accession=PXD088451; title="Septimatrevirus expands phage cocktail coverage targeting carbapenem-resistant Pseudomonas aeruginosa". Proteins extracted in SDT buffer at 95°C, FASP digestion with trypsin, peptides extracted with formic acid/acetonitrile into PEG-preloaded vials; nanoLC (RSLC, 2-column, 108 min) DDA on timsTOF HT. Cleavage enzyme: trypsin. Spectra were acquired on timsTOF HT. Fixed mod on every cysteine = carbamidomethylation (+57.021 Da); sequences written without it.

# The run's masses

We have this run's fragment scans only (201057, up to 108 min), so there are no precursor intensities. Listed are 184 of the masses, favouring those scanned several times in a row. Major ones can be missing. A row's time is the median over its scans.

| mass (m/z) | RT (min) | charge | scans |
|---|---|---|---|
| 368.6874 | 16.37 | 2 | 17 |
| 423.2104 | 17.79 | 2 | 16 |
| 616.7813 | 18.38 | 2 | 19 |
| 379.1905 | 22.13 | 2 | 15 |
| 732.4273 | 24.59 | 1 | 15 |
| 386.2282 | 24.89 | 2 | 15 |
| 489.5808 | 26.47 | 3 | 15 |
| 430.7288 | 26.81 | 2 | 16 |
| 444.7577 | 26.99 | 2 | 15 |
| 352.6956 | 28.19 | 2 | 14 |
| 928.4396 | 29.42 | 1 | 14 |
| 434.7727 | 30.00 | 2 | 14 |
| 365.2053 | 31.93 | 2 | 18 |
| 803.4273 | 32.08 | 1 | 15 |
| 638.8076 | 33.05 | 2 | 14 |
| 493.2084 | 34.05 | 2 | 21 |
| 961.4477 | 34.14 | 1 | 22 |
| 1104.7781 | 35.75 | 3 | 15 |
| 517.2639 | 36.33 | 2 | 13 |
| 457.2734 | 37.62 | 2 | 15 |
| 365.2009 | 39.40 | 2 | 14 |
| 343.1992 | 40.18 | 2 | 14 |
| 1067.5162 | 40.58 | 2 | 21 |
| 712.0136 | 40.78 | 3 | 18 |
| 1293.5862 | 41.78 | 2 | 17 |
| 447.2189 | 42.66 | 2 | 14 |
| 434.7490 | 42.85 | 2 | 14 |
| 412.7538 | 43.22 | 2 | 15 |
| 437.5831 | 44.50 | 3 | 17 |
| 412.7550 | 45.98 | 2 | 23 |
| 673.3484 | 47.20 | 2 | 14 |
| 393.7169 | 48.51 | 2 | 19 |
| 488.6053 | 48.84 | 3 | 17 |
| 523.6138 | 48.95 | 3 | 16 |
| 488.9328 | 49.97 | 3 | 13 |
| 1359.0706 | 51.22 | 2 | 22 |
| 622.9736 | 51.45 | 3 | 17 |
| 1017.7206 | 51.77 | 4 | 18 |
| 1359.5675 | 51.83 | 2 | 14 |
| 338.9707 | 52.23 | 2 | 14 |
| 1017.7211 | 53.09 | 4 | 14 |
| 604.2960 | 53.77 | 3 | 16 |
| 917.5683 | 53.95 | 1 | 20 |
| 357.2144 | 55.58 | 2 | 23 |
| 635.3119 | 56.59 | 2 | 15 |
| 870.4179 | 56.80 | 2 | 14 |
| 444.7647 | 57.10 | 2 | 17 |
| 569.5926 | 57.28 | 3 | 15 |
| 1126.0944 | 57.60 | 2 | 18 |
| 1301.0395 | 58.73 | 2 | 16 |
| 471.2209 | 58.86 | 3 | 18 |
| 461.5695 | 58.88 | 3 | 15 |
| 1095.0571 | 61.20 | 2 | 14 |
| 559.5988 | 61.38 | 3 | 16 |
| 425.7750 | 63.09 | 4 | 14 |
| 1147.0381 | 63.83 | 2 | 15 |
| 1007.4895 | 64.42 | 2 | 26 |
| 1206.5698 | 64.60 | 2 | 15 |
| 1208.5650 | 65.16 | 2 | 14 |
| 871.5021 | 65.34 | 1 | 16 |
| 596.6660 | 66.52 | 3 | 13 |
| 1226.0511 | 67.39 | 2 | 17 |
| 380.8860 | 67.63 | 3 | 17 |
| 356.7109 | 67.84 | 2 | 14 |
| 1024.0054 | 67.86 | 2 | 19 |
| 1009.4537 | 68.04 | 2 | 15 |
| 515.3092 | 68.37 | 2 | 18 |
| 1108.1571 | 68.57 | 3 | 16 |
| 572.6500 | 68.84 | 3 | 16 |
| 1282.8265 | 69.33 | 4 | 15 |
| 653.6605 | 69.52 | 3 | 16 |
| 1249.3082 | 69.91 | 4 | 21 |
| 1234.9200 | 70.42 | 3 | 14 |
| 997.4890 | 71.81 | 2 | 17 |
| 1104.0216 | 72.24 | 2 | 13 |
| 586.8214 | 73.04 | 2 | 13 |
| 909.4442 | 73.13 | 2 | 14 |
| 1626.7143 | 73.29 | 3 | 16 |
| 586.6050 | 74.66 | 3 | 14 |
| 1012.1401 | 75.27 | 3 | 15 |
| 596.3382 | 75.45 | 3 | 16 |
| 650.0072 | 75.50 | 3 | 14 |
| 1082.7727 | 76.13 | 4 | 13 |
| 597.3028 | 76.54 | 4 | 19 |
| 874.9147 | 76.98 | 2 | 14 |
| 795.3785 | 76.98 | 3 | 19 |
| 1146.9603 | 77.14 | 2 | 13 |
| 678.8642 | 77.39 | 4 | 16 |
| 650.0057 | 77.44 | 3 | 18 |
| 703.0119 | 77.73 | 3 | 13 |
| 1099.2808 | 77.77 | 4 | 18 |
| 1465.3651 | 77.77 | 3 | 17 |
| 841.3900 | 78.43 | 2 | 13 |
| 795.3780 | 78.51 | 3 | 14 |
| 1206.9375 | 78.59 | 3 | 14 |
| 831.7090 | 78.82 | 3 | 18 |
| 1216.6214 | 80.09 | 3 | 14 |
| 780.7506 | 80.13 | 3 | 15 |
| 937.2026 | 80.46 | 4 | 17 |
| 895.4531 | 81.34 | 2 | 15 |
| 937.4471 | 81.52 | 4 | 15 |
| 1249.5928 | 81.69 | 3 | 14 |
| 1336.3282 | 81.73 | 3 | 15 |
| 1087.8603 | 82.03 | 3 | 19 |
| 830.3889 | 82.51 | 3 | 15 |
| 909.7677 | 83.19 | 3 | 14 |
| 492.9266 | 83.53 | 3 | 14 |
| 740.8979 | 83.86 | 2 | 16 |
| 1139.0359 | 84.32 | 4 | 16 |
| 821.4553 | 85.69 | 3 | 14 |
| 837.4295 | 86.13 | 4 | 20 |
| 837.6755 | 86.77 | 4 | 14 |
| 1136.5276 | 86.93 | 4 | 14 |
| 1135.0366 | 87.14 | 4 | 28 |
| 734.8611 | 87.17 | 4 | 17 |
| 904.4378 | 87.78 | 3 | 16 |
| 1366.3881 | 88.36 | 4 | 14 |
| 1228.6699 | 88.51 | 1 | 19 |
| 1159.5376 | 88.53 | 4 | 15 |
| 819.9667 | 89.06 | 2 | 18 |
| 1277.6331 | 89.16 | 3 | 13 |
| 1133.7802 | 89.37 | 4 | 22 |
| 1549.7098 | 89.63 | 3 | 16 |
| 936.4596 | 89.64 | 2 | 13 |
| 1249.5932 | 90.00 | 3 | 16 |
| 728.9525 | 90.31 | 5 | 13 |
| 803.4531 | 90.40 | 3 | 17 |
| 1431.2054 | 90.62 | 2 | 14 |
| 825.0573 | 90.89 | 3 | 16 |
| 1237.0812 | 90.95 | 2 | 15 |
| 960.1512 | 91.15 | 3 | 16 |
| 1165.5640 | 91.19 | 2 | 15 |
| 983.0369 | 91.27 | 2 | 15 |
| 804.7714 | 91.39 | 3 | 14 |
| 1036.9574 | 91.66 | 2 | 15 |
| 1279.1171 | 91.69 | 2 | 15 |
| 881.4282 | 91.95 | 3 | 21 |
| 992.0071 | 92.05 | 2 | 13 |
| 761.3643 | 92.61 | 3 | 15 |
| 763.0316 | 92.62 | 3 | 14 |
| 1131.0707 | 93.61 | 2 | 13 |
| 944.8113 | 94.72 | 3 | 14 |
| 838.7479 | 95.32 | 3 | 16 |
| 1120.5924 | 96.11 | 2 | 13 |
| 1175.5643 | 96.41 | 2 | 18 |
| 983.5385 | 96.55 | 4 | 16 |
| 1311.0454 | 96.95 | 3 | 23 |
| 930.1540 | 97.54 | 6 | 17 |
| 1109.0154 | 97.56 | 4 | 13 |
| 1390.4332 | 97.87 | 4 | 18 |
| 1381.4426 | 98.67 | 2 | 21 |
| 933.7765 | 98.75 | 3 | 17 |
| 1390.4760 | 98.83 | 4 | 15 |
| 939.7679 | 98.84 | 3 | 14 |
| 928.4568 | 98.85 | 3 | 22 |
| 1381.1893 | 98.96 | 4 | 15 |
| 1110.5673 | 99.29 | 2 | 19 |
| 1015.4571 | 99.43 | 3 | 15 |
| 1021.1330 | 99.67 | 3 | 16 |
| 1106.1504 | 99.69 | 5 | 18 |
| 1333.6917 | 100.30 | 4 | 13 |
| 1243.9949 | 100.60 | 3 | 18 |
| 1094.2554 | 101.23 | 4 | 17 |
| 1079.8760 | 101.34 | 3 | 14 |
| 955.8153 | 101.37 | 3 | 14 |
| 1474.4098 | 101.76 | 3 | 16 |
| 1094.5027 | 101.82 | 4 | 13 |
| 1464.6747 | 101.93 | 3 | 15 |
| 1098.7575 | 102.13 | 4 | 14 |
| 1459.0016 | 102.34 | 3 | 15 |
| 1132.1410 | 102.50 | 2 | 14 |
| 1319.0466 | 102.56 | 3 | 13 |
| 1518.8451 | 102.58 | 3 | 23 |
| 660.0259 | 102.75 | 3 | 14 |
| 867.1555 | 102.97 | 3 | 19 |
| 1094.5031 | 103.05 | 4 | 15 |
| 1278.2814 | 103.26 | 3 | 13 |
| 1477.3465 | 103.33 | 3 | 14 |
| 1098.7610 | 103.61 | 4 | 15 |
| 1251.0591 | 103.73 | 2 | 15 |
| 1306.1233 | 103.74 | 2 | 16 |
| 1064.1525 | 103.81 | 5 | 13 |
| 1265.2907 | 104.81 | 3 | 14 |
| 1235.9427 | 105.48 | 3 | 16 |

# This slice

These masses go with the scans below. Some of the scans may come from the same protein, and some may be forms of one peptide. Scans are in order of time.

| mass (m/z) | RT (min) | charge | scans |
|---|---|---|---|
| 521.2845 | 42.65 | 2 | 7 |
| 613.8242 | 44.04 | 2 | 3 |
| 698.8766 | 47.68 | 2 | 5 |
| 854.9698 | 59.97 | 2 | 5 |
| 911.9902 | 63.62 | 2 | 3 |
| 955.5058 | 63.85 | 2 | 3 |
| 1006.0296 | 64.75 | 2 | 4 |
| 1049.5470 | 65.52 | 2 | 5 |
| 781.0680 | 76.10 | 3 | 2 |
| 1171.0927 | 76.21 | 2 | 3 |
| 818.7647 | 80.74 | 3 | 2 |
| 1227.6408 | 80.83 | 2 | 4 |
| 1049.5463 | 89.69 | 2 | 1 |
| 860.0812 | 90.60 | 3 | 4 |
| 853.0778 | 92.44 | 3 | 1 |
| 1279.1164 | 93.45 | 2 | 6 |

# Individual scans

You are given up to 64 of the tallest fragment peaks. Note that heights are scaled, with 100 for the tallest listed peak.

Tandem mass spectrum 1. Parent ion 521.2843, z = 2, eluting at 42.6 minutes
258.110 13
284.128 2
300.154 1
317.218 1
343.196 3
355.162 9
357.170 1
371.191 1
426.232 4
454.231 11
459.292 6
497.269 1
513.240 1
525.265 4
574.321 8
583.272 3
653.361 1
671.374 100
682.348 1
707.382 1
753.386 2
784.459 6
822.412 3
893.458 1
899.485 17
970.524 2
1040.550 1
Peaks accounted for:
  317.218 y(3)
  459.292 y(5)
  574.321 y(6)
  671.374 y(7)
  784.459 y(8)
  899.485 y(9)
  970.524 y(10)
  258.110 b(3)
  371.191 b(4)
  583.272 b(6)
  653.361 y(7)-H2O
  343.196 a(4)
  300.154 internal ADL
  355.162 internal PDAA
  454.231 internal PDAAV
  525.265 internal PDAAVA
Top candidate: AADLPDAAVAK
Match probability: 99%
From: Uncharacterized protein (A0A6M4B9K2, Pseudomonas phage Epa15)

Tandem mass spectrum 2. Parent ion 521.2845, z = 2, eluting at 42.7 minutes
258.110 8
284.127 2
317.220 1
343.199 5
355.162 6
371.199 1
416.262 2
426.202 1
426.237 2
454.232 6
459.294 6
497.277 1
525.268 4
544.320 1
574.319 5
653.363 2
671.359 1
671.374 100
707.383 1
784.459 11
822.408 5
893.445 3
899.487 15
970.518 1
Same precursor as scan 1 and at about the same time. Recurring here: that scan's b(3), y(3), y(5), y(6), y(7), y(8), y(9) and y(10).
Peaks accounted for:
  317.220 y(3)
  459.294 y(5)
  574.319 y(6)
  671.374 y(7)
  784.459 y(8)
  899.487 y(9)
  970.518 y(10)
  258.110 b(3)
  653.363 y(7)-H2O
  284.127 internal PDA
  355.162 internal PDAA
  454.232 internal PDAAV
  525.268 internal PDAAVA
Top candidate: AADLPDAAVAK
Match probability: 99%
From: Uncharacterized protein (A0A6M4B9K2, Pseudomonas phage Epa15)

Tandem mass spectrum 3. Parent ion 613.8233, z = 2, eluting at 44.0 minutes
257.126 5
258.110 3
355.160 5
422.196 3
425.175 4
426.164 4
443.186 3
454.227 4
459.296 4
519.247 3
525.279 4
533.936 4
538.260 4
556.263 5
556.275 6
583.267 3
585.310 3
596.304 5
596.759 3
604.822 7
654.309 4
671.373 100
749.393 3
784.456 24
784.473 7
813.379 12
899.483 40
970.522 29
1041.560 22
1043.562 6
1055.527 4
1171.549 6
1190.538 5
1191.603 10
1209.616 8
Against scan 2, the neutral mass is about 185.08 Da heavier. Recurring here: that scan's y(5), y(7), y(8), y(9) and y(10). Moved by the same mass: that scan's b(3) to 443.186 (b(5) here).
Peaks accounted for:
  459.296 y(5)
  671.373 y(7)
  784.456 y(8)
  899.483 y(9)
  970.522 y(10)
  1041.560 y(11)
  585.310 y(12)^2
  257.126 b(3)
  443.186 b(5)
  556.275 b(6)
  425.175 b(5)-H2O
  426.164 b(5)-NH3
  538.260 b(6)-H2O
  604.822 parent-H2O^2
  258.110 internal AAD
  355.160 internal PDAA
  454.227 internal PDAAV
Top candidate: GQAADLPDAAVAK
Match probability: 99%
From: Uncharacterized protein (A0A6M4B9K2, Pseudomonas phage Epa15)

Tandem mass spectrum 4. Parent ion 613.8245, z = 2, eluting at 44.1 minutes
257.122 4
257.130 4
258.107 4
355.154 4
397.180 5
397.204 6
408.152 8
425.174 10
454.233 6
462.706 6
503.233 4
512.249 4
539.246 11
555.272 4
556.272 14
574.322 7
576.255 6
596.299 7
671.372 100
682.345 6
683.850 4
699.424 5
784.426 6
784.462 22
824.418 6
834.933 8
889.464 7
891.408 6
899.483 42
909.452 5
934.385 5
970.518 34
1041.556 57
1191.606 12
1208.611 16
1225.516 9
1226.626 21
The same precursor as scan 3 and at about the same time. Recurring here: that scan's b(3), b(6), y(7), y(8), y(9), y(10) and y(11).
Peaks accounted for:
  574.322 y(6)
  671.372 y(7)
  784.462 y(8)
  899.483 y(9)
  970.518 y(10)
  1041.556 y(11)
  257.122 b(3)
  556.272 b(6)
  425.174 b(5)-H2O
  539.246 b(6)-NH3
  258.107 internal AAD
  454.233 internal PDAAV
Top candidate: GQAADLPDAAVAK
Match probability: 99%
From: Uncharacterized protein (A0A6M4B9K2, Pseudomonas phage Epa15)

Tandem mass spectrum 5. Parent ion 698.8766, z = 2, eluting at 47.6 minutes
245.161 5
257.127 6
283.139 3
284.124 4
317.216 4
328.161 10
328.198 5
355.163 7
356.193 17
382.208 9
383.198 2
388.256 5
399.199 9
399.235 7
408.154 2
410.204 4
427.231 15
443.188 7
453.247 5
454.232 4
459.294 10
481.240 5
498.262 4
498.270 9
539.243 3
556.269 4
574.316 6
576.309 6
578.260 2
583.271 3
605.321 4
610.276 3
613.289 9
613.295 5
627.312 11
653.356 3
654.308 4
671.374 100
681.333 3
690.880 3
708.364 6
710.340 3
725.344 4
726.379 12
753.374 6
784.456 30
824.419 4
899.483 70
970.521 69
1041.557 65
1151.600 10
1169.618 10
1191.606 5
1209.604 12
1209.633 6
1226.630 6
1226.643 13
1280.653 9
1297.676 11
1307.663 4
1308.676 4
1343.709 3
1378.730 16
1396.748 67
Against scan 4, the neutral mass is about 170.10 Da heavier. Shared peaks include scan 4's y(6), y(7), y(8), y(9), y(10) and y(11). Shifted by that mass: that scan's b(3) to 427.231 (b(5) here), b(6) to 726.379 (b(8) here).
Peaks accounted for:
  317.216 y(3)
  388.256 y(4)
  459.294 y(5)
  574.316 y(6)
  671.374 y(7)
  784.456 y(8)
  899.483 y(9)
  970.521 y(10)
  1041.557 y(11)
  1169.618 y(12)
  1226.643 y(13)
  1297.676 y(14)
  356.193 b(4)
  427.231 b(5)
  498.270 b(6)
  613.295 b(7)
  726.379 b(8)
  653.356 y(7)-H2O
  1151.600 y(12)-H2O
  576.309 y(12)-H2O^2
  1209.604 y(13)-NH3
  1280.653 y(14)-NH3
  410.204 b(5)-NH3
  481.240 b(6)-NH3
  708.364 b(8)-H2O
  328.198 a(4)
  399.235 a(5)
  1396.748 parent
  284.124 internal PDA
  328.161 internal AGQA
  355.163 internal PDAA
  454.232 internal PDAAV
Top candidate: VAGQAADLPDAAVAK
Match probability: 99%
From: Uncharacterized protein (A0A6M4B9K2, Pseudomonas phage Epa15)

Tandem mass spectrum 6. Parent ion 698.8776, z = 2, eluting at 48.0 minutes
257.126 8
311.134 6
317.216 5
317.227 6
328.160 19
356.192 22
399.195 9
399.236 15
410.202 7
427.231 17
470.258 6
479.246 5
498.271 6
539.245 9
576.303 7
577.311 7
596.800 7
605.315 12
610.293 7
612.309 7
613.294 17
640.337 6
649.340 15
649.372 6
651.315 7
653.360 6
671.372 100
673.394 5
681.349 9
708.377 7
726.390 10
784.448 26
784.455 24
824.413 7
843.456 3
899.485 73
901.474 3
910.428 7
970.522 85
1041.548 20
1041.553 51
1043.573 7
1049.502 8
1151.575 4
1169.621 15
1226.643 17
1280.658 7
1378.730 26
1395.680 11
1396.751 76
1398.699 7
The same precursor as scan 5 and at about the same time. Recurring here: scan 5's y(3), y(7), y(8), y(9), y(10), y(11), y(12) and y(13).
Peaks accounted for:
  317.216 y(3)
  671.372 y(7)
  784.455 y(8)
  899.485 y(9)
  970.522 y(10)
  1041.553 y(11)
  1169.621 y(12)
  1226.643 y(13)
  649.340 y(14)^2
  356.192 b(4)
  427.231 b(5)
  498.271 b(6)
  613.294 b(7)
  726.390 b(8)
  653.360 y(7)-H2O
  576.303 y(12)-H2O^2
  605.315 y(13)-NH3^2
  1280.658 y(14)-NH3
  640.337 y(14)-H2O^2
  410.202 b(5)-NH3
  708.377 b(8)-H2O
  399.236 a(5)
  1396.751 parent
  257.126 internal AGQ
  328.160 internal AGQA
Top candidate: VAGQAADLPDAAVAK
Match probability: 99%
From: Uncharacterized protein (A0A6M4B9K2, Pseudomonas phage Epa15)

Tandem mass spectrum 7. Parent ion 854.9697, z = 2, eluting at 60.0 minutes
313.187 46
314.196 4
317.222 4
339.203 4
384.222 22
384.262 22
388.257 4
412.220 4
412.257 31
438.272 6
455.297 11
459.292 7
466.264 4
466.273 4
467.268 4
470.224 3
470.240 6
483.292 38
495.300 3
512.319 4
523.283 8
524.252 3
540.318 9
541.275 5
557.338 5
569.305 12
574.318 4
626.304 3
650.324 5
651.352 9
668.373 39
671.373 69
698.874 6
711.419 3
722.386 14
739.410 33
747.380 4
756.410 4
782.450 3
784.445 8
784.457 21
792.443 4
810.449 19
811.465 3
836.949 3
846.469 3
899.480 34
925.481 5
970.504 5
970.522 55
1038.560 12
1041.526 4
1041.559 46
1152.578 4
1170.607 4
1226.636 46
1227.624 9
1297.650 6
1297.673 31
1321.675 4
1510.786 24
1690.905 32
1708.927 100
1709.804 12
Against scan 6, the neutral mass is about 312.18 Da heavier. The peaks in common include scan 6's y(3), y(7), y(8), y(9), y(10), y(11) and y(13). Shifted by that mass: scan 6's b(4) to 668.373 (b(7) here), b(5) to 739.410 (b(8) here), b(6) to 810.449 (b(9) here), b(7) to 925.481 (b(10) here), b(8) to 1038.560 (b(11) here).
Peaks accounted for:
  317.222 y(3)
  388.257 y(4)
  459.292 y(5)
  574.318 y(6)
  671.373 y(7)
  784.457 y(8)
  899.480 y(9)
  970.522 y(10)
  1041.559 y(11)
  1226.636 y(13)
  1297.673 y(14)
  698.874 y(15)^2
  1510.786 y(16)
  313.187 b(3)
  412.257 b(4)
  483.292 b(5)
  540.318 b(6)
  668.373 b(7)
  739.410 b(8)
  810.449 b(9)
  925.481 b(10)
  1038.560 b(11)
  1321.675 b(14)
  1152.578 y(12)-NH3
  747.380 y(16)-NH3^2
  466.264 b(5)-NH3
  523.283 b(6)-NH3
  651.352 b(7)-NH3
  722.386 b(8)-NH3
  792.443 b(9)-H2O
  384.262 a(4)
  455.297 a(5)
  512.319 a(6)
  711.419 a(8)
  782.450 a(9)
  1708.927 parent
  384.222 internal VNVA
Top candidate: VVNVAGQAADLPDAAVAK
Match probability: 99%
From: Uncharacterized protein (A0A6M4B9K2, Pseudomonas phage Epa15)

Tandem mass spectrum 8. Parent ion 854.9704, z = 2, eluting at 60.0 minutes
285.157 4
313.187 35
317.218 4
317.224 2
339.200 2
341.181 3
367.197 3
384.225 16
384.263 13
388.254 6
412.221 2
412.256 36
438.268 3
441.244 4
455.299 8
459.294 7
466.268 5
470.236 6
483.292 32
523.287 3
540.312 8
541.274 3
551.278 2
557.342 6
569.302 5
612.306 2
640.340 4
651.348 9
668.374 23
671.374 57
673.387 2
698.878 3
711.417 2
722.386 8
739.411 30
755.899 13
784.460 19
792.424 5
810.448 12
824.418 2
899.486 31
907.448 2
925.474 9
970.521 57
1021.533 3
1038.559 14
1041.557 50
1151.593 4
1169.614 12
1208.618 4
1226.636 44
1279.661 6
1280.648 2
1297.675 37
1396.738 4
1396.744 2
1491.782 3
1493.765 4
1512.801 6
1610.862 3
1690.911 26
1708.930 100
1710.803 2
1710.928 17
The same precursor as scan 7 and at about the same time. The peaks in common include scan 7's y(7), y(8), y(9), y(10), y(11), y(13), y(14) and y(15)^2.
Peaks accounted for:
  317.218 y(3)
  388.254 y(4)
  459.294 y(5)
  671.374 y(7)
  784.460 y(8)
  899.486 y(9)
  970.521 y(10)
  1041.557 y(11)
  1169.614 y(12)
  1226.636 y(13)
  1297.675 y(14)
  1396.744 y(15)
  698.878 y(15)^2
  755.899 y(16)^2
  313.187 b(3)
  412.256 b(4)
  483.292 b(5)
  540.312 b(6)
  668.374 b(7)
  739.411 b(8)
  810.448 b(9)
  925.474 b(10)
  1038.559 b(11)
  1491.782 b(16)
  441.244 y(9)-H2O^2
  1151.593 y(12)-H2O
  1208.618 y(13)-H2O
  1279.661 y(14)-H2O
  1280.648 y(14)-NH3
  640.340 y(14)-H2O^2
  1493.765 y(16)-NH3
  466.268 b(5)-NH3
  523.287 b(6)-NH3
  651.348 b(7)-NH3
  722.386 b(8)-NH3
  1021.533 b(11)-NH3
  384.263 a(4)
  455.299 a(5)
  711.417 a(8)
  1708.930 parent
  285.157 internal NVA
  384.225 internal VNVA
Top candidate: VVNVAGQAADLPDAAVAK
Match probability: 99%
From: Uncharacterized protein (A0A6M4B9K2, Pseudomonas phage Epa15)

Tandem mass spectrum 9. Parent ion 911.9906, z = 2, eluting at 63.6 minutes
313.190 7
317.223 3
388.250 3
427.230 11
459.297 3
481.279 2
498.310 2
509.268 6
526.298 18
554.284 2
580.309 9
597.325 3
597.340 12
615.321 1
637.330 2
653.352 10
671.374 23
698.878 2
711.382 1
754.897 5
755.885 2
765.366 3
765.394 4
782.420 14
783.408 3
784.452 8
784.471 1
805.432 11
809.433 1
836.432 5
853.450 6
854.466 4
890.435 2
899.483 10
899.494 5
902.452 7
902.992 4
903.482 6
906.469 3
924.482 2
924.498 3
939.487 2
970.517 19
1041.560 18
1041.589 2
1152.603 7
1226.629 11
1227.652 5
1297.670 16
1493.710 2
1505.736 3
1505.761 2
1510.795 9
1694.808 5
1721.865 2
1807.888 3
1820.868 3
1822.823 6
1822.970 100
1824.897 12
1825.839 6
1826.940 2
Relative to scan 8, this peptide measures about 114.04 Da heavier. Recurring here: that scan's y(8), y(9), y(10), y(11), y(13), y(14), y(15)^2 and y(16)^2. Moved by the same mass: that scan's b(3) to 427.230 (b(4) here), b(4) to 526.298 (b(5) here), b(5) to 597.340 (b(6) here), b(7) to 782.420 (b(8) here), b(8) to 853.450 (b(9) here).
Peaks accounted for:
  317.223 y(3)
  388.250 y(4)
  459.297 y(5)
  671.374 y(7)
  784.452 y(8)
  899.483 y(9)
  970.517 y(10)
  1041.560 y(11)
  1226.629 y(13)
  1297.670 y(14)
  698.878 y(15)^2
  1510.795 y(16)
  755.885 y(16)^2
  805.432 y(17)^2
  313.190 b(3)
  427.230 b(4)
  526.298 b(5)
  597.340 b(6)
  782.420 b(8)
  853.450 b(9)
  924.498 b(10)
  1152.603 b(12)
  653.352 y(7)-H2O
  509.268 b(5)-NH3
  580.309 b(6)-NH3
  637.330 b(7)-NH3
  765.394 b(8)-NH3
  836.432 b(9)-NH3
  906.469 b(10)-H2O
  902.992 parent-H2O^2
  903.482 parent-NH3^2
  1822.970 parent
Top candidate: NVVNVAGQAADLPDAAVAK
Match probability: 99%
From: Uncharacterized protein (A0A6M4B9K2, Pseudomonas phage Epa15)

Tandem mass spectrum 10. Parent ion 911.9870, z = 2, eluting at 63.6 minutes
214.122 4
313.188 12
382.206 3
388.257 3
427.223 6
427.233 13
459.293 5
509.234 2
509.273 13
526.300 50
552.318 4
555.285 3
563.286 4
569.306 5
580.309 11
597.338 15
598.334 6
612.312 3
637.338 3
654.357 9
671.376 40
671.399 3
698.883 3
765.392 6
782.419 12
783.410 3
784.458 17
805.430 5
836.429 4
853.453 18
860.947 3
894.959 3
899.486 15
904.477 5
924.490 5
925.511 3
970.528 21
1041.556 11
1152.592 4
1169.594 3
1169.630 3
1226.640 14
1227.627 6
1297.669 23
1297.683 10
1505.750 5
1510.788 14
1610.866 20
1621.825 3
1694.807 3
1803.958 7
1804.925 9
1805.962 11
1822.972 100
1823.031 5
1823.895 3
Same precursor as scan 9 and at about the same time. The peaks in common include scan 9's y(9), y(10), y(11), y(13), y(14), y(15)^2, y(16) and y(17)^2.
Peaks accounted for:
  388.257 y(4)
  459.293 y(5)
  671.376 y(7)
  784.458 y(8)
  899.486 y(9)
  970.528 y(10)
  1041.556 y(11)
  1169.630 y(12)
  1226.640 y(13)
  1297.669 y(14)
  698.883 y(15)^2
  1510.788 y(16)
  805.430 y(17)^2
  214.122 b(2)
  313.188 b(3)
  427.233 b(4)
  526.300 b(5)
  597.338 b(6)
  654.357 b(7)
  782.419 b(8)
  853.453 b(9)
  924.490 b(10)
  1152.592 b(12)
  509.273 b(5)-NH3
  580.309 b(6)-NH3
  637.338 b(7)-NH3
  765.392 b(8)-NH3
  836.429 b(9)-NH3
  1822.972 parent
Top candidate: NVVNVAGQAADLPDAAVAK
Match probability: 99%
From: Uncharacterized protein (A0A6M4B9K2, Pseudomonas phage Epa15)

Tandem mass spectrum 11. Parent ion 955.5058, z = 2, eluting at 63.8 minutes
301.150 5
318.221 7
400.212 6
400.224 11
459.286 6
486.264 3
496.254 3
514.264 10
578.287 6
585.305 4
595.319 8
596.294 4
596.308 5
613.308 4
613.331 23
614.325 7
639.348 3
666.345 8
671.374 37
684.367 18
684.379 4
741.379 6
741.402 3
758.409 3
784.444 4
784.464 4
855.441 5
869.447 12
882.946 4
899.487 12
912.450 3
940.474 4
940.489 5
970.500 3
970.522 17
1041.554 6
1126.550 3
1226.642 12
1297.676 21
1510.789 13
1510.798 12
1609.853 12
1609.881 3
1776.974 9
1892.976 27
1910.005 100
Against scan 9, this peptide measures about 87.03 Da heavier. Shared peaks include that scan's y(7), y(8), y(9), y(10), y(11), y(13), y(14) and y(16). Moved by the same mass: that scan's b(3) to 400.224 (b(4) here), b(4) to 514.264 (b(5) here), b(5) to 613.331 (b(6) here), b(6) to 684.367 (b(7) here), b(8) to 869.447 (b(9) here).
Peaks accounted for:
  459.286 y(5)
  671.374 y(7)
  784.464 y(8)
  899.487 y(9)
  970.522 y(10)
  1041.554 y(11)
  585.305 y(12)^2
  1226.642 y(13)
  1297.676 y(14)
  1510.789 y(16)
  1609.853 y(17)
  301.150 b(3)
  400.224 b(4)
  514.264 b(5)
  613.331 b(6)
  684.367 b(7)
  741.379 b(8)
  869.447 b(9)
  940.489 b(10)
  1126.550 b(12)
  496.254 b(5)-H2O
  595.319 b(6)-H2O
  596.308 b(6)-NH3
  486.264 a(5)
  1910.005 parent
Top candidate: SNVVNVAGQAADLPDAAVAK
Match probability: 99%
From: Uncharacterized protein (A0A6M4B9K2, Pseudomonas phage Epa15)

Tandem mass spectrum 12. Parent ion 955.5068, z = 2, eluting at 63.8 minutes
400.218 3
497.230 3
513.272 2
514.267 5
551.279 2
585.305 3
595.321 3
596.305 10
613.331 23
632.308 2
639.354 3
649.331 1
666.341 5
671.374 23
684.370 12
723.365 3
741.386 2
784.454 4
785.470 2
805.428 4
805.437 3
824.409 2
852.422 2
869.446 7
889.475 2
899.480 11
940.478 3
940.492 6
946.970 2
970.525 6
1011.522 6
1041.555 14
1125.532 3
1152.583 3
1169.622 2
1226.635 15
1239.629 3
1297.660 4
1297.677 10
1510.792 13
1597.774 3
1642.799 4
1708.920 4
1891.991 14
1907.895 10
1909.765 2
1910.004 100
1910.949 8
Same precursor as scan 11 and at about the same time. Recurring here: scan 11's y(8), y(9), y(10), y(11), y(12)^2, y(13), y(14) and y(16).
Peaks accounted for:
  671.374 y(7)
  784.454 y(8)
  899.480 y(9)
  970.525 y(10)
  1041.555 y(11)
  1169.622 y(12)
  585.305 y(12)^2
  1226.635 y(13)
  1297.677 y(14)
  649.331 y(14)^2
  1510.792 y(16)
  805.428 y(17)^2
  1708.920 y(18)
  400.218 b(4)
  514.267 b(5)
  613.331 b(6)
  684.370 b(7)
  741.386 b(8)
  869.446 b(9)
  940.478 b(10)
  1011.522 b(11)
  1239.629 b(13)
  1152.583 y(12)-NH3
  497.230 b(5)-NH3
  595.321 b(6)-H2O
  596.305 b(6)-NH3
  723.365 b(8)-H2O
  852.422 b(9)-NH3
  1910.004 parent
Top candidate: SNVVNVAGQAADLPDAAVAK
Match probability: 99%
From: Uncharacterized protein (A0A6M4B9K2, Pseudomonas phage Epa15)

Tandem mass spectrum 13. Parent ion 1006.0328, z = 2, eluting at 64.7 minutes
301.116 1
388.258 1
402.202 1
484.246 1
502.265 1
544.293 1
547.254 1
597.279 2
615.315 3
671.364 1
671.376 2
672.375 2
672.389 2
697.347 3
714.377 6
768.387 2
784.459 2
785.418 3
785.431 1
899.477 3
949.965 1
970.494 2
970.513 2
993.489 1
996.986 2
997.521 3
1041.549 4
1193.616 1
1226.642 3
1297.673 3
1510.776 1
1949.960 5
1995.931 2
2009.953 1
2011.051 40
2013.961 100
Relative to scan 12, the neutral mass is about 101.05 Da heavier. Shared peaks include that scan's y(7), y(8), y(9), y(10), y(13), y(14) and y(16). Moved by the same mass: that scan's b(5) to 615.315 (b(6) here), b(6) to 714.377 (b(7) here), b(7) to 785.418 (b(8) here), b(9) to 970.494 (b(10) here), b(10) to 1041.549 (b(11) here).
Peaks accounted for:
  388.258 y(4)
  671.376 y(7)
  784.459 y(8)
  899.477 y(9)
  970.513 y(10)
  1226.642 y(13)
  1297.673 y(14)
  1510.776 y(16)
  402.202 b(4)
  615.315 b(6)
  714.377 b(7)
  785.418 b(8)
  970.494 b(10)
  1041.549 b(11)
  484.246 b(5)-NH3
  697.347 b(7)-NH3
  768.387 b(8)-NH3
  997.521 parent-NH3^2
  2011.051 parent
Top candidate: TSNVVNVAGQAADLPDAAVAK
Match probability: 99%
From: Uncharacterized protein (A0A6M4B9K2, Pseudomonas phage Epa15)

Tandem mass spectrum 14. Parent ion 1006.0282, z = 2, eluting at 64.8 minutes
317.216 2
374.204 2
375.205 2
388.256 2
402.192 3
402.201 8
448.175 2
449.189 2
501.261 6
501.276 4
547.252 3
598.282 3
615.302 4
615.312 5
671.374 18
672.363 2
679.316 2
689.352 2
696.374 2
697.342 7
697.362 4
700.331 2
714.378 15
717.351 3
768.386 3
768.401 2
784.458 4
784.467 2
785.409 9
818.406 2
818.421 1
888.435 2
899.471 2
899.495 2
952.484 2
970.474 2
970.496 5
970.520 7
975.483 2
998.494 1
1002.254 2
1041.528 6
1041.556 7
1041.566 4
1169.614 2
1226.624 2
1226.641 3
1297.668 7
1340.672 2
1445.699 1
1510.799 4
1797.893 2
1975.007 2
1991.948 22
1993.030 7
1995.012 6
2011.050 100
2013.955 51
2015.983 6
The same precursor as scan 13 and at about the same time. Shared peaks include that scan's y(4), y(7), y(8), y(9), y(10), y(13), y(14) and y(16).
Peaks accounted for:
  317.216 y(3)
  388.256 y(4)
  671.374 y(7)
  784.458 y(8)
  899.471 y(9)
  970.520 y(10)
  1041.556 y(11)
  1169.614 y(12)
  1226.641 y(13)
  1297.668 y(14)
  1510.799 y(16)
  402.201 b(4)
  501.261 b(5)
  615.312 b(6)
  714.378 b(7)
  785.409 b(8)
  970.496 b(10)
  1041.528 b(11)
  1340.672 b(14)
  598.282 b(6)-NH3
  696.374 b(7)-H2O
  697.342 b(7)-NH3
  768.386 b(8)-NH3
  952.484 b(10)-H2O
  374.204 a(4)
  2011.050 parent
Top candidate: TSNVVNVAGQAADLPDAAVAK
Match probability: 99%
From: Uncharacterized protein (A0A6M4B9K2, Pseudomonas phage Epa15)

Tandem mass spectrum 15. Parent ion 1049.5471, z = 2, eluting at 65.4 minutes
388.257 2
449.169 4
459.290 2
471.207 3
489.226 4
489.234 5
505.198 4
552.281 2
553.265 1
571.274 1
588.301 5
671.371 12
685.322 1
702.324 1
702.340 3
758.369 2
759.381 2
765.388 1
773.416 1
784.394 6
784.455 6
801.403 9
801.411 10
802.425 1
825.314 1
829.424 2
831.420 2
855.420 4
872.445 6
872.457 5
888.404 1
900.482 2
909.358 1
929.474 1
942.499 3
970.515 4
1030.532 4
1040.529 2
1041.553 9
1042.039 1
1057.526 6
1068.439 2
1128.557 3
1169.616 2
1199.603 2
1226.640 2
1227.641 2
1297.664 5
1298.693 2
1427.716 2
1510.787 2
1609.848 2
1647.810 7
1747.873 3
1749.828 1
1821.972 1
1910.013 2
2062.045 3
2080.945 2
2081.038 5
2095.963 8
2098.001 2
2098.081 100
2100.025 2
Against scan 13, the neutral mass is about 87.03 Da heavier. The peaks in common include that scan's y(4), y(7), y(8), y(10), y(13), y(14) and y(16). Shifted by that mass: that scan's b(4) to 489.234 (b(5) here), b(6) to 702.340 (b(7) here), b(7) to 801.411 (b(8) here), b(8) to 872.445 (b(9) here), b(10) to 1057.526 (b(11) here).
Peaks accounted for:
  388.257 y(4)
  459.290 y(5)
  671.371 y(7)
  784.455 y(8)
  970.515 y(10)
  1041.553 y(11)
  1169.616 y(12)
  1226.640 y(13)
  1297.664 y(14)
  1510.787 y(16)
  1609.848 y(17)
  1910.013 y(20)
  489.234 b(5)
  588.301 b(6)
  702.340 b(7)
  801.411 b(8)
  872.445 b(9)
  929.474 b(10)
  1057.526 b(11)
  1128.557 b(12)
  1199.603 b(13)
  1427.716 b(15)
  571.274 b(6)-NH3
  685.322 b(7)-NH3
  784.394 b(8)-NH3
  855.420 b(9)-NH3
  773.416 a(8)
  1040.529 parent-H2O^2
  2098.081 parent
  1227.641 y(13) iso1
Top candidate: STSNVVNVAGQAADLPDAAVAK
Match probability: 99%
From: Uncharacterized protein (A0A6M4B9K2, Pseudomonas phage Epa15)

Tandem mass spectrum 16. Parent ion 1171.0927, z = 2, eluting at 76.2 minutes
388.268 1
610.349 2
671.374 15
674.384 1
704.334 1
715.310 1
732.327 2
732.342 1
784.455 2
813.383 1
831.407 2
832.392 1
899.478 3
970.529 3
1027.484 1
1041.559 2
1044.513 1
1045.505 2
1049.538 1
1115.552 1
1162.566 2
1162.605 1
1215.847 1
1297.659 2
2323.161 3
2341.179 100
Relative to scan 15, this peptide measures about 243.09 Da heavier. Recurring here: that scan's y(7), y(8), y(10), y(11) and y(14). Moved by the same mass: that scan's b(5) to 732.327 (b(7) here), b(6) to 831.407 (b(8) here), b(8) to 1044.513 (b(10) here), b(9) to 1115.552 (b(11) here).
Peaks accounted for:
  671.374 y(7)
  784.455 y(8)
  899.478 y(9)
  970.529 y(10)
  1041.559 y(11)
  1297.659 y(14)
  1049.538 y(22)^2
  732.327 b(7)
  831.407 b(8)
  1044.513 b(10)
  1115.552 b(11)
  715.310 b(7)-NH3
  813.383 b(8)-H2O
  1027.484 b(10)-NH3
  704.334 a(7)
  1162.566 parent-NH3^2
  2341.179 parent
Top candidate: GWSTSNVVNVAGQAADLPDAAVAK
Match probability: 90%
From: Uncharacterized protein (A0A6M4B9K2, Pseudomonas phage Epa15)

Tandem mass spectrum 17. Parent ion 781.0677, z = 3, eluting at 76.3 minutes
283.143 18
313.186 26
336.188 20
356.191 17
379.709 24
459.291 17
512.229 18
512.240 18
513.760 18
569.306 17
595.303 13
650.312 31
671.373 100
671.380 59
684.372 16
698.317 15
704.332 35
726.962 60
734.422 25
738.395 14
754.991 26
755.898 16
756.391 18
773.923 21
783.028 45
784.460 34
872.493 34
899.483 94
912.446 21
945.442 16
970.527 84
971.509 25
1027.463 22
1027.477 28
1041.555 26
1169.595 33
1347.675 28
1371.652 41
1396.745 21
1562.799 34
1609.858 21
The same neutral mass as scan 16, at another charge and at about the same time. Shared peaks include scan 16's y(7), y(8), y(9), y(10) and y(11).
Peaks accounted for:
  459.291 y(5)
  671.373 y(7)
  336.188 y(7)^2
  784.460 y(8)
  899.483 y(9)
  970.527 y(10)
  1041.555 y(11)
  1396.745 y(15)
  755.898 y(16)^2
  1609.858 y(17)
  945.442 b(9)
  1371.652 b(14)
  1027.477 b(10)-NH3
  313.186 internal NVV
  356.191 internal VAGQ
Top candidate: GWSTSNVVNVAGQAADLPDAAVAK
Match probability: 90%
From: Uncharacterized protein (A0A6M4B9K2, Pseudomonas phage Epa15)

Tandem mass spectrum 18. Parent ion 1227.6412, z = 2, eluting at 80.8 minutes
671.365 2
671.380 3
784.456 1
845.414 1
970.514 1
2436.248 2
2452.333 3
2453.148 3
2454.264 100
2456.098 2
Against scan 17, the neutral mass is about 113.09 Da heavier. Shared peaks include scan 17's y(7), y(8) and y(10).
Peaks accounted for:
  671.365 y(7)
  784.456 y(8)
  970.514 y(10)
  845.414 b(8)
  2454.264 parent
Top candidate: LGWSTSNVVNVAGQAADLPDAAVAK
Match probability: 60%
Competing matches: something else, 40%
From: Uncharacterized protein (A0A6M4B9K2, Pseudomonas phage Epa15), if the peptide is right

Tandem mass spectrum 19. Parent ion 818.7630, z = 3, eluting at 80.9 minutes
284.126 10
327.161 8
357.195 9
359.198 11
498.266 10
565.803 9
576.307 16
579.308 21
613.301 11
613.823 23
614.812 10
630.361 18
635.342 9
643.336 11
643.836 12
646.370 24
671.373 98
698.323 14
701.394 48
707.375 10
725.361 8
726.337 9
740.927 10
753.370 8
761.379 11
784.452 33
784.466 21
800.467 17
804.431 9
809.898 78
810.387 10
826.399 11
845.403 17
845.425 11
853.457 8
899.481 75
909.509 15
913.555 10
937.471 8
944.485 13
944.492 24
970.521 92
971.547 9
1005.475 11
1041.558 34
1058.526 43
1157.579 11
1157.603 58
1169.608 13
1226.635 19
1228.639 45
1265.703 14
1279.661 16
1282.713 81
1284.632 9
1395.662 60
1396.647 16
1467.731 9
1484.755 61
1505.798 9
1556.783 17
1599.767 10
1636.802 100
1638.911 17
Compared with scan 17, this peptide measures about 113.09 Da heavier. The peaks in common include that scan's y(7), y(8), y(9), y(10) and y(11). Moved by the same mass: scan 17's b(9) to 1058.526 (b(10) here), b(14) to 1484.755 (b(15) here).
Peaks accounted for:
  671.373 y(7)
  784.452 y(8)
  899.481 y(9)
  970.521 y(10)
  1041.558 y(11)
  1169.608 y(12)
  1226.635 y(13)
  613.823 y(13)^2
  357.195 b(3)
  845.425 b(8)
  944.485 b(9)
  1058.526 b(10)
  1157.603 b(11)
  1228.639 b(12)
  1484.755 b(15)
  576.307 y(12)-H2O^2
  1279.661 y(14)-H2O
  1467.731 b(15)-NH3
  284.126 internal PDA
Top candidate: LGWSTSNVVNVAGQAADLPDAAVAK
Match probability: 99%
From: Uncharacterized protein (A0A6M4B9K2, Pseudomonas phage Epa15)

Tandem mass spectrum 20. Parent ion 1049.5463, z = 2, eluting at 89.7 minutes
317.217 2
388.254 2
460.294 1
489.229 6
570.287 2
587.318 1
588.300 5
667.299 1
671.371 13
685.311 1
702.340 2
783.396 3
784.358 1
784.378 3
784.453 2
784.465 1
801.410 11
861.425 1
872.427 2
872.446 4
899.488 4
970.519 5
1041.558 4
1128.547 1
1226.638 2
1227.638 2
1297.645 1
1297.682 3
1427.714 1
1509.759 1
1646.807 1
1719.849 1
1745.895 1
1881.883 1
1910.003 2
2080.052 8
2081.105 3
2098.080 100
The same precursor as scan 15, but 24 min later. Shared peaks include that scan's y(4), y(7), y(8), y(10), y(11), y(13), y(14) and y(20).
Peaks accounted for:
  317.217 y(3)
  388.254 y(4)
  671.371 y(7)
  784.453 y(8)
  899.488 y(9)
  970.519 y(10)
  1041.558 y(11)
  1226.638 y(13)
  1297.682 y(14)
  1910.003 y(20)
  489.229 b(5)
  588.300 b(6)
  702.340 b(7)
  801.410 b(8)
  872.446 b(9)
  1128.547 b(12)
  1427.714 b(15)
  570.287 b(6)-H2O
  685.311 b(7)-NH3
  783.396 b(8)-H2O
  784.378 b(8)-NH3
  2098.080 parent
  1227.638 y(13) iso1
Top candidate: STSNVVNVAGQAADLPDAAVAK
Match probability: 99%
From: Uncharacterized protein (A0A6M4B9K2, Pseudomonas phage Epa15)

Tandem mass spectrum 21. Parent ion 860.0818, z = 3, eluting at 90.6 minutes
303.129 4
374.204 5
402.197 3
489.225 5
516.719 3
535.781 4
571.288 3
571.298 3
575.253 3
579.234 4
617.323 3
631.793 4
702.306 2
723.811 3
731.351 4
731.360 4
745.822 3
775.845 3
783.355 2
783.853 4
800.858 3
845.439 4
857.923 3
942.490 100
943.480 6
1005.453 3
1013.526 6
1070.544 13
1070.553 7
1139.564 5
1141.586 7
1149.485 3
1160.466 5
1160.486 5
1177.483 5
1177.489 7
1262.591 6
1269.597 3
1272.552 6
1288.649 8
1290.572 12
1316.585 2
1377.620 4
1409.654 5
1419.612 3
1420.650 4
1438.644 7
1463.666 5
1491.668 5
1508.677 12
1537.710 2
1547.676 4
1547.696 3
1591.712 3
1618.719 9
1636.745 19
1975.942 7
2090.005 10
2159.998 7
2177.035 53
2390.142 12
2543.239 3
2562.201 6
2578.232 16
Peaks accounted for: nothing assigned
Top candidate: none found

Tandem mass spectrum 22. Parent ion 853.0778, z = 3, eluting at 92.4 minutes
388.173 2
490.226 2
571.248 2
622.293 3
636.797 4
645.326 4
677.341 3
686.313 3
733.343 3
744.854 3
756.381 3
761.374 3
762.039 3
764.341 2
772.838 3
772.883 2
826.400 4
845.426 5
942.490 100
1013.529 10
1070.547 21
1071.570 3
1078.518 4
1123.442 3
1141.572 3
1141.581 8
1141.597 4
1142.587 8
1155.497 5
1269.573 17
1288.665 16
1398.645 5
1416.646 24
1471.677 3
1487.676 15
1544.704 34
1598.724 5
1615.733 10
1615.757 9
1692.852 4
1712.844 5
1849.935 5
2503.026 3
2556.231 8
Peaks accounted for:
  845.426 y(7)
  942.490 y(8)
  1013.529 y(9)
  1070.547 y(10)
  1141.581 y(11)
  1288.665 y(12)
  1692.852 y(16)
  1078.518 y(20)^2
  1269.573 b(12)
  1416.646 b(13)
  1487.676 b(14)
  1544.704 b(15)
  1615.733 b(16)
  1398.645 b(13)-H2O
  1598.724 b(16)-NH3
  1142.587 y(11) iso1
Top candidate: STNVSN(+0.98)NFGSFLFAGAPLDNDQIK
Match probability: 45%
Competing matches: STNVSNN(+0.98)FGSFLFAGAPLDNDQIK, 35%; STN(+0.98)VSNNFGSFLFAGAPLDNDQIK, 5%; something else, 15%
Localization is not certain.
From: Uncharacterized protein (A0A6M4B9K2, Pseudomonas phage Epa15)

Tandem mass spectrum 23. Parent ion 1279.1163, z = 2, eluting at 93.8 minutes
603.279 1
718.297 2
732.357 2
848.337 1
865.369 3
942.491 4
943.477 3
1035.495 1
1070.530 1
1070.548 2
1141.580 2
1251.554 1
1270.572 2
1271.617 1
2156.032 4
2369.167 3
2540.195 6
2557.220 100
Peaks accounted for:
  732.357 y(6)
  942.491 y(8)
  1070.548 y(10)
  1141.580 y(11)
  2156.032 y(20)
  2369.167 y(22)
  603.279 b(6)
  718.297 b(7)
  865.369 b(8)
  1271.617 y(12)-NH3
  848.337 b(8)-NH3
  1251.554 b(12)-H2O
  2557.220 parent
Top candidate: STNVSNN(+0.98)FGSFLFAGAPLDNDQIK
Match probability: 65%
Competing matches: STNVSN(+0.98)NFGSFLFAGAPLDNDQIK, 20%; something else, 15%
Localization is not certain.
From: Uncharacterized protein (A0A6M4B9K2, Pseudomonas phage Epa15)

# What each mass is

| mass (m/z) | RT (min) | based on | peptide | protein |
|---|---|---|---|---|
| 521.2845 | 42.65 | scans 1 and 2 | AADLPDAAVAK | Uncharacterized protein (A0A6M4B9K2) |
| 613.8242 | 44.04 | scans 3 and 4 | GQAADLPDAAVAK | Uncharacterized protein (A0A6M4B9K2) |
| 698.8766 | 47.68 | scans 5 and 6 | VAGQAADLPDAAVAK | Uncharacterized protein (A0A6M4B9K2) |
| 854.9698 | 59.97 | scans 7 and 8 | VVNVAGQAADLPDAAVAK | Uncharacterized protein (A0A6M4B9K2) |
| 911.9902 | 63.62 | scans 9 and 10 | NVVNVAGQAADLPDAAVAK | Uncharacterized protein (A0A6M4B9K2) |
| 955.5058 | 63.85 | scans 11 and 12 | SNVVNVAGQAADLPDAAVAK | Uncharacterized protein (A0A6M4B9K2) |
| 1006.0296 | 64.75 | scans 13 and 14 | TSNVVNVAGQAADLPDAAVAK | Uncharacterized protein (A0A6M4B9K2) |
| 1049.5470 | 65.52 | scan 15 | STSNVVNVAGQAADLPDAAVAK | Uncharacterized protein (A0A6M4B9K2) |
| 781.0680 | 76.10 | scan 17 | GWSTSNVVNVAGQAADLPDAAVAK | Uncharacterized protein (A0A6M4B9K2) |
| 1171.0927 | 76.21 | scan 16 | GWSTSNVVNVAGQAADLPDAAVAK | Uncharacterized protein (A0A6M4B9K2) |
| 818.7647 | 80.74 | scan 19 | LGWSTSNVVNVAGQAADLPDAAVAK | Uncharacterized protein (A0A6M4B9K2) |
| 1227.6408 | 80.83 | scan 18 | LGWSTSNVVNVAGQAADLPDAAVAK (uncertain) | Uncharacterized protein (A0A6M4B9K2), if the peptide is right |
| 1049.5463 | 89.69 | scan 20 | STSNVVNVAGQAADLPDAAVAK | Uncharacterized protein (A0A6M4B9K2) |
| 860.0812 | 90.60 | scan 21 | unknown | - |
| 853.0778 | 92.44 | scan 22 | STNVSN(+0.98)NFGSFLFAGAPLDNDQIK (site uncertain) | Uncharacterized protein (A0A6M4B9K2) |
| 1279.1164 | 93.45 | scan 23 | STNVSNN(+0.98)FGSFLFAGAPLDNDQIK (site uncertain) | Uncharacterized protein (A0A6M4B9K2) |

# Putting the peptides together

- Scans 1, 2, 3, 4, 5, 6, 7, 8, 9, 10, 11, 12, 13, 14, 15, 16, 17, 19, 20, 22 and 23: 11 peptides of Uncharacterized protein (A0A6M4B9K2, Pseudomonas phage Epa15). These scans cover residues 168-216 of its 475 residues. Scan 18 may belong here too.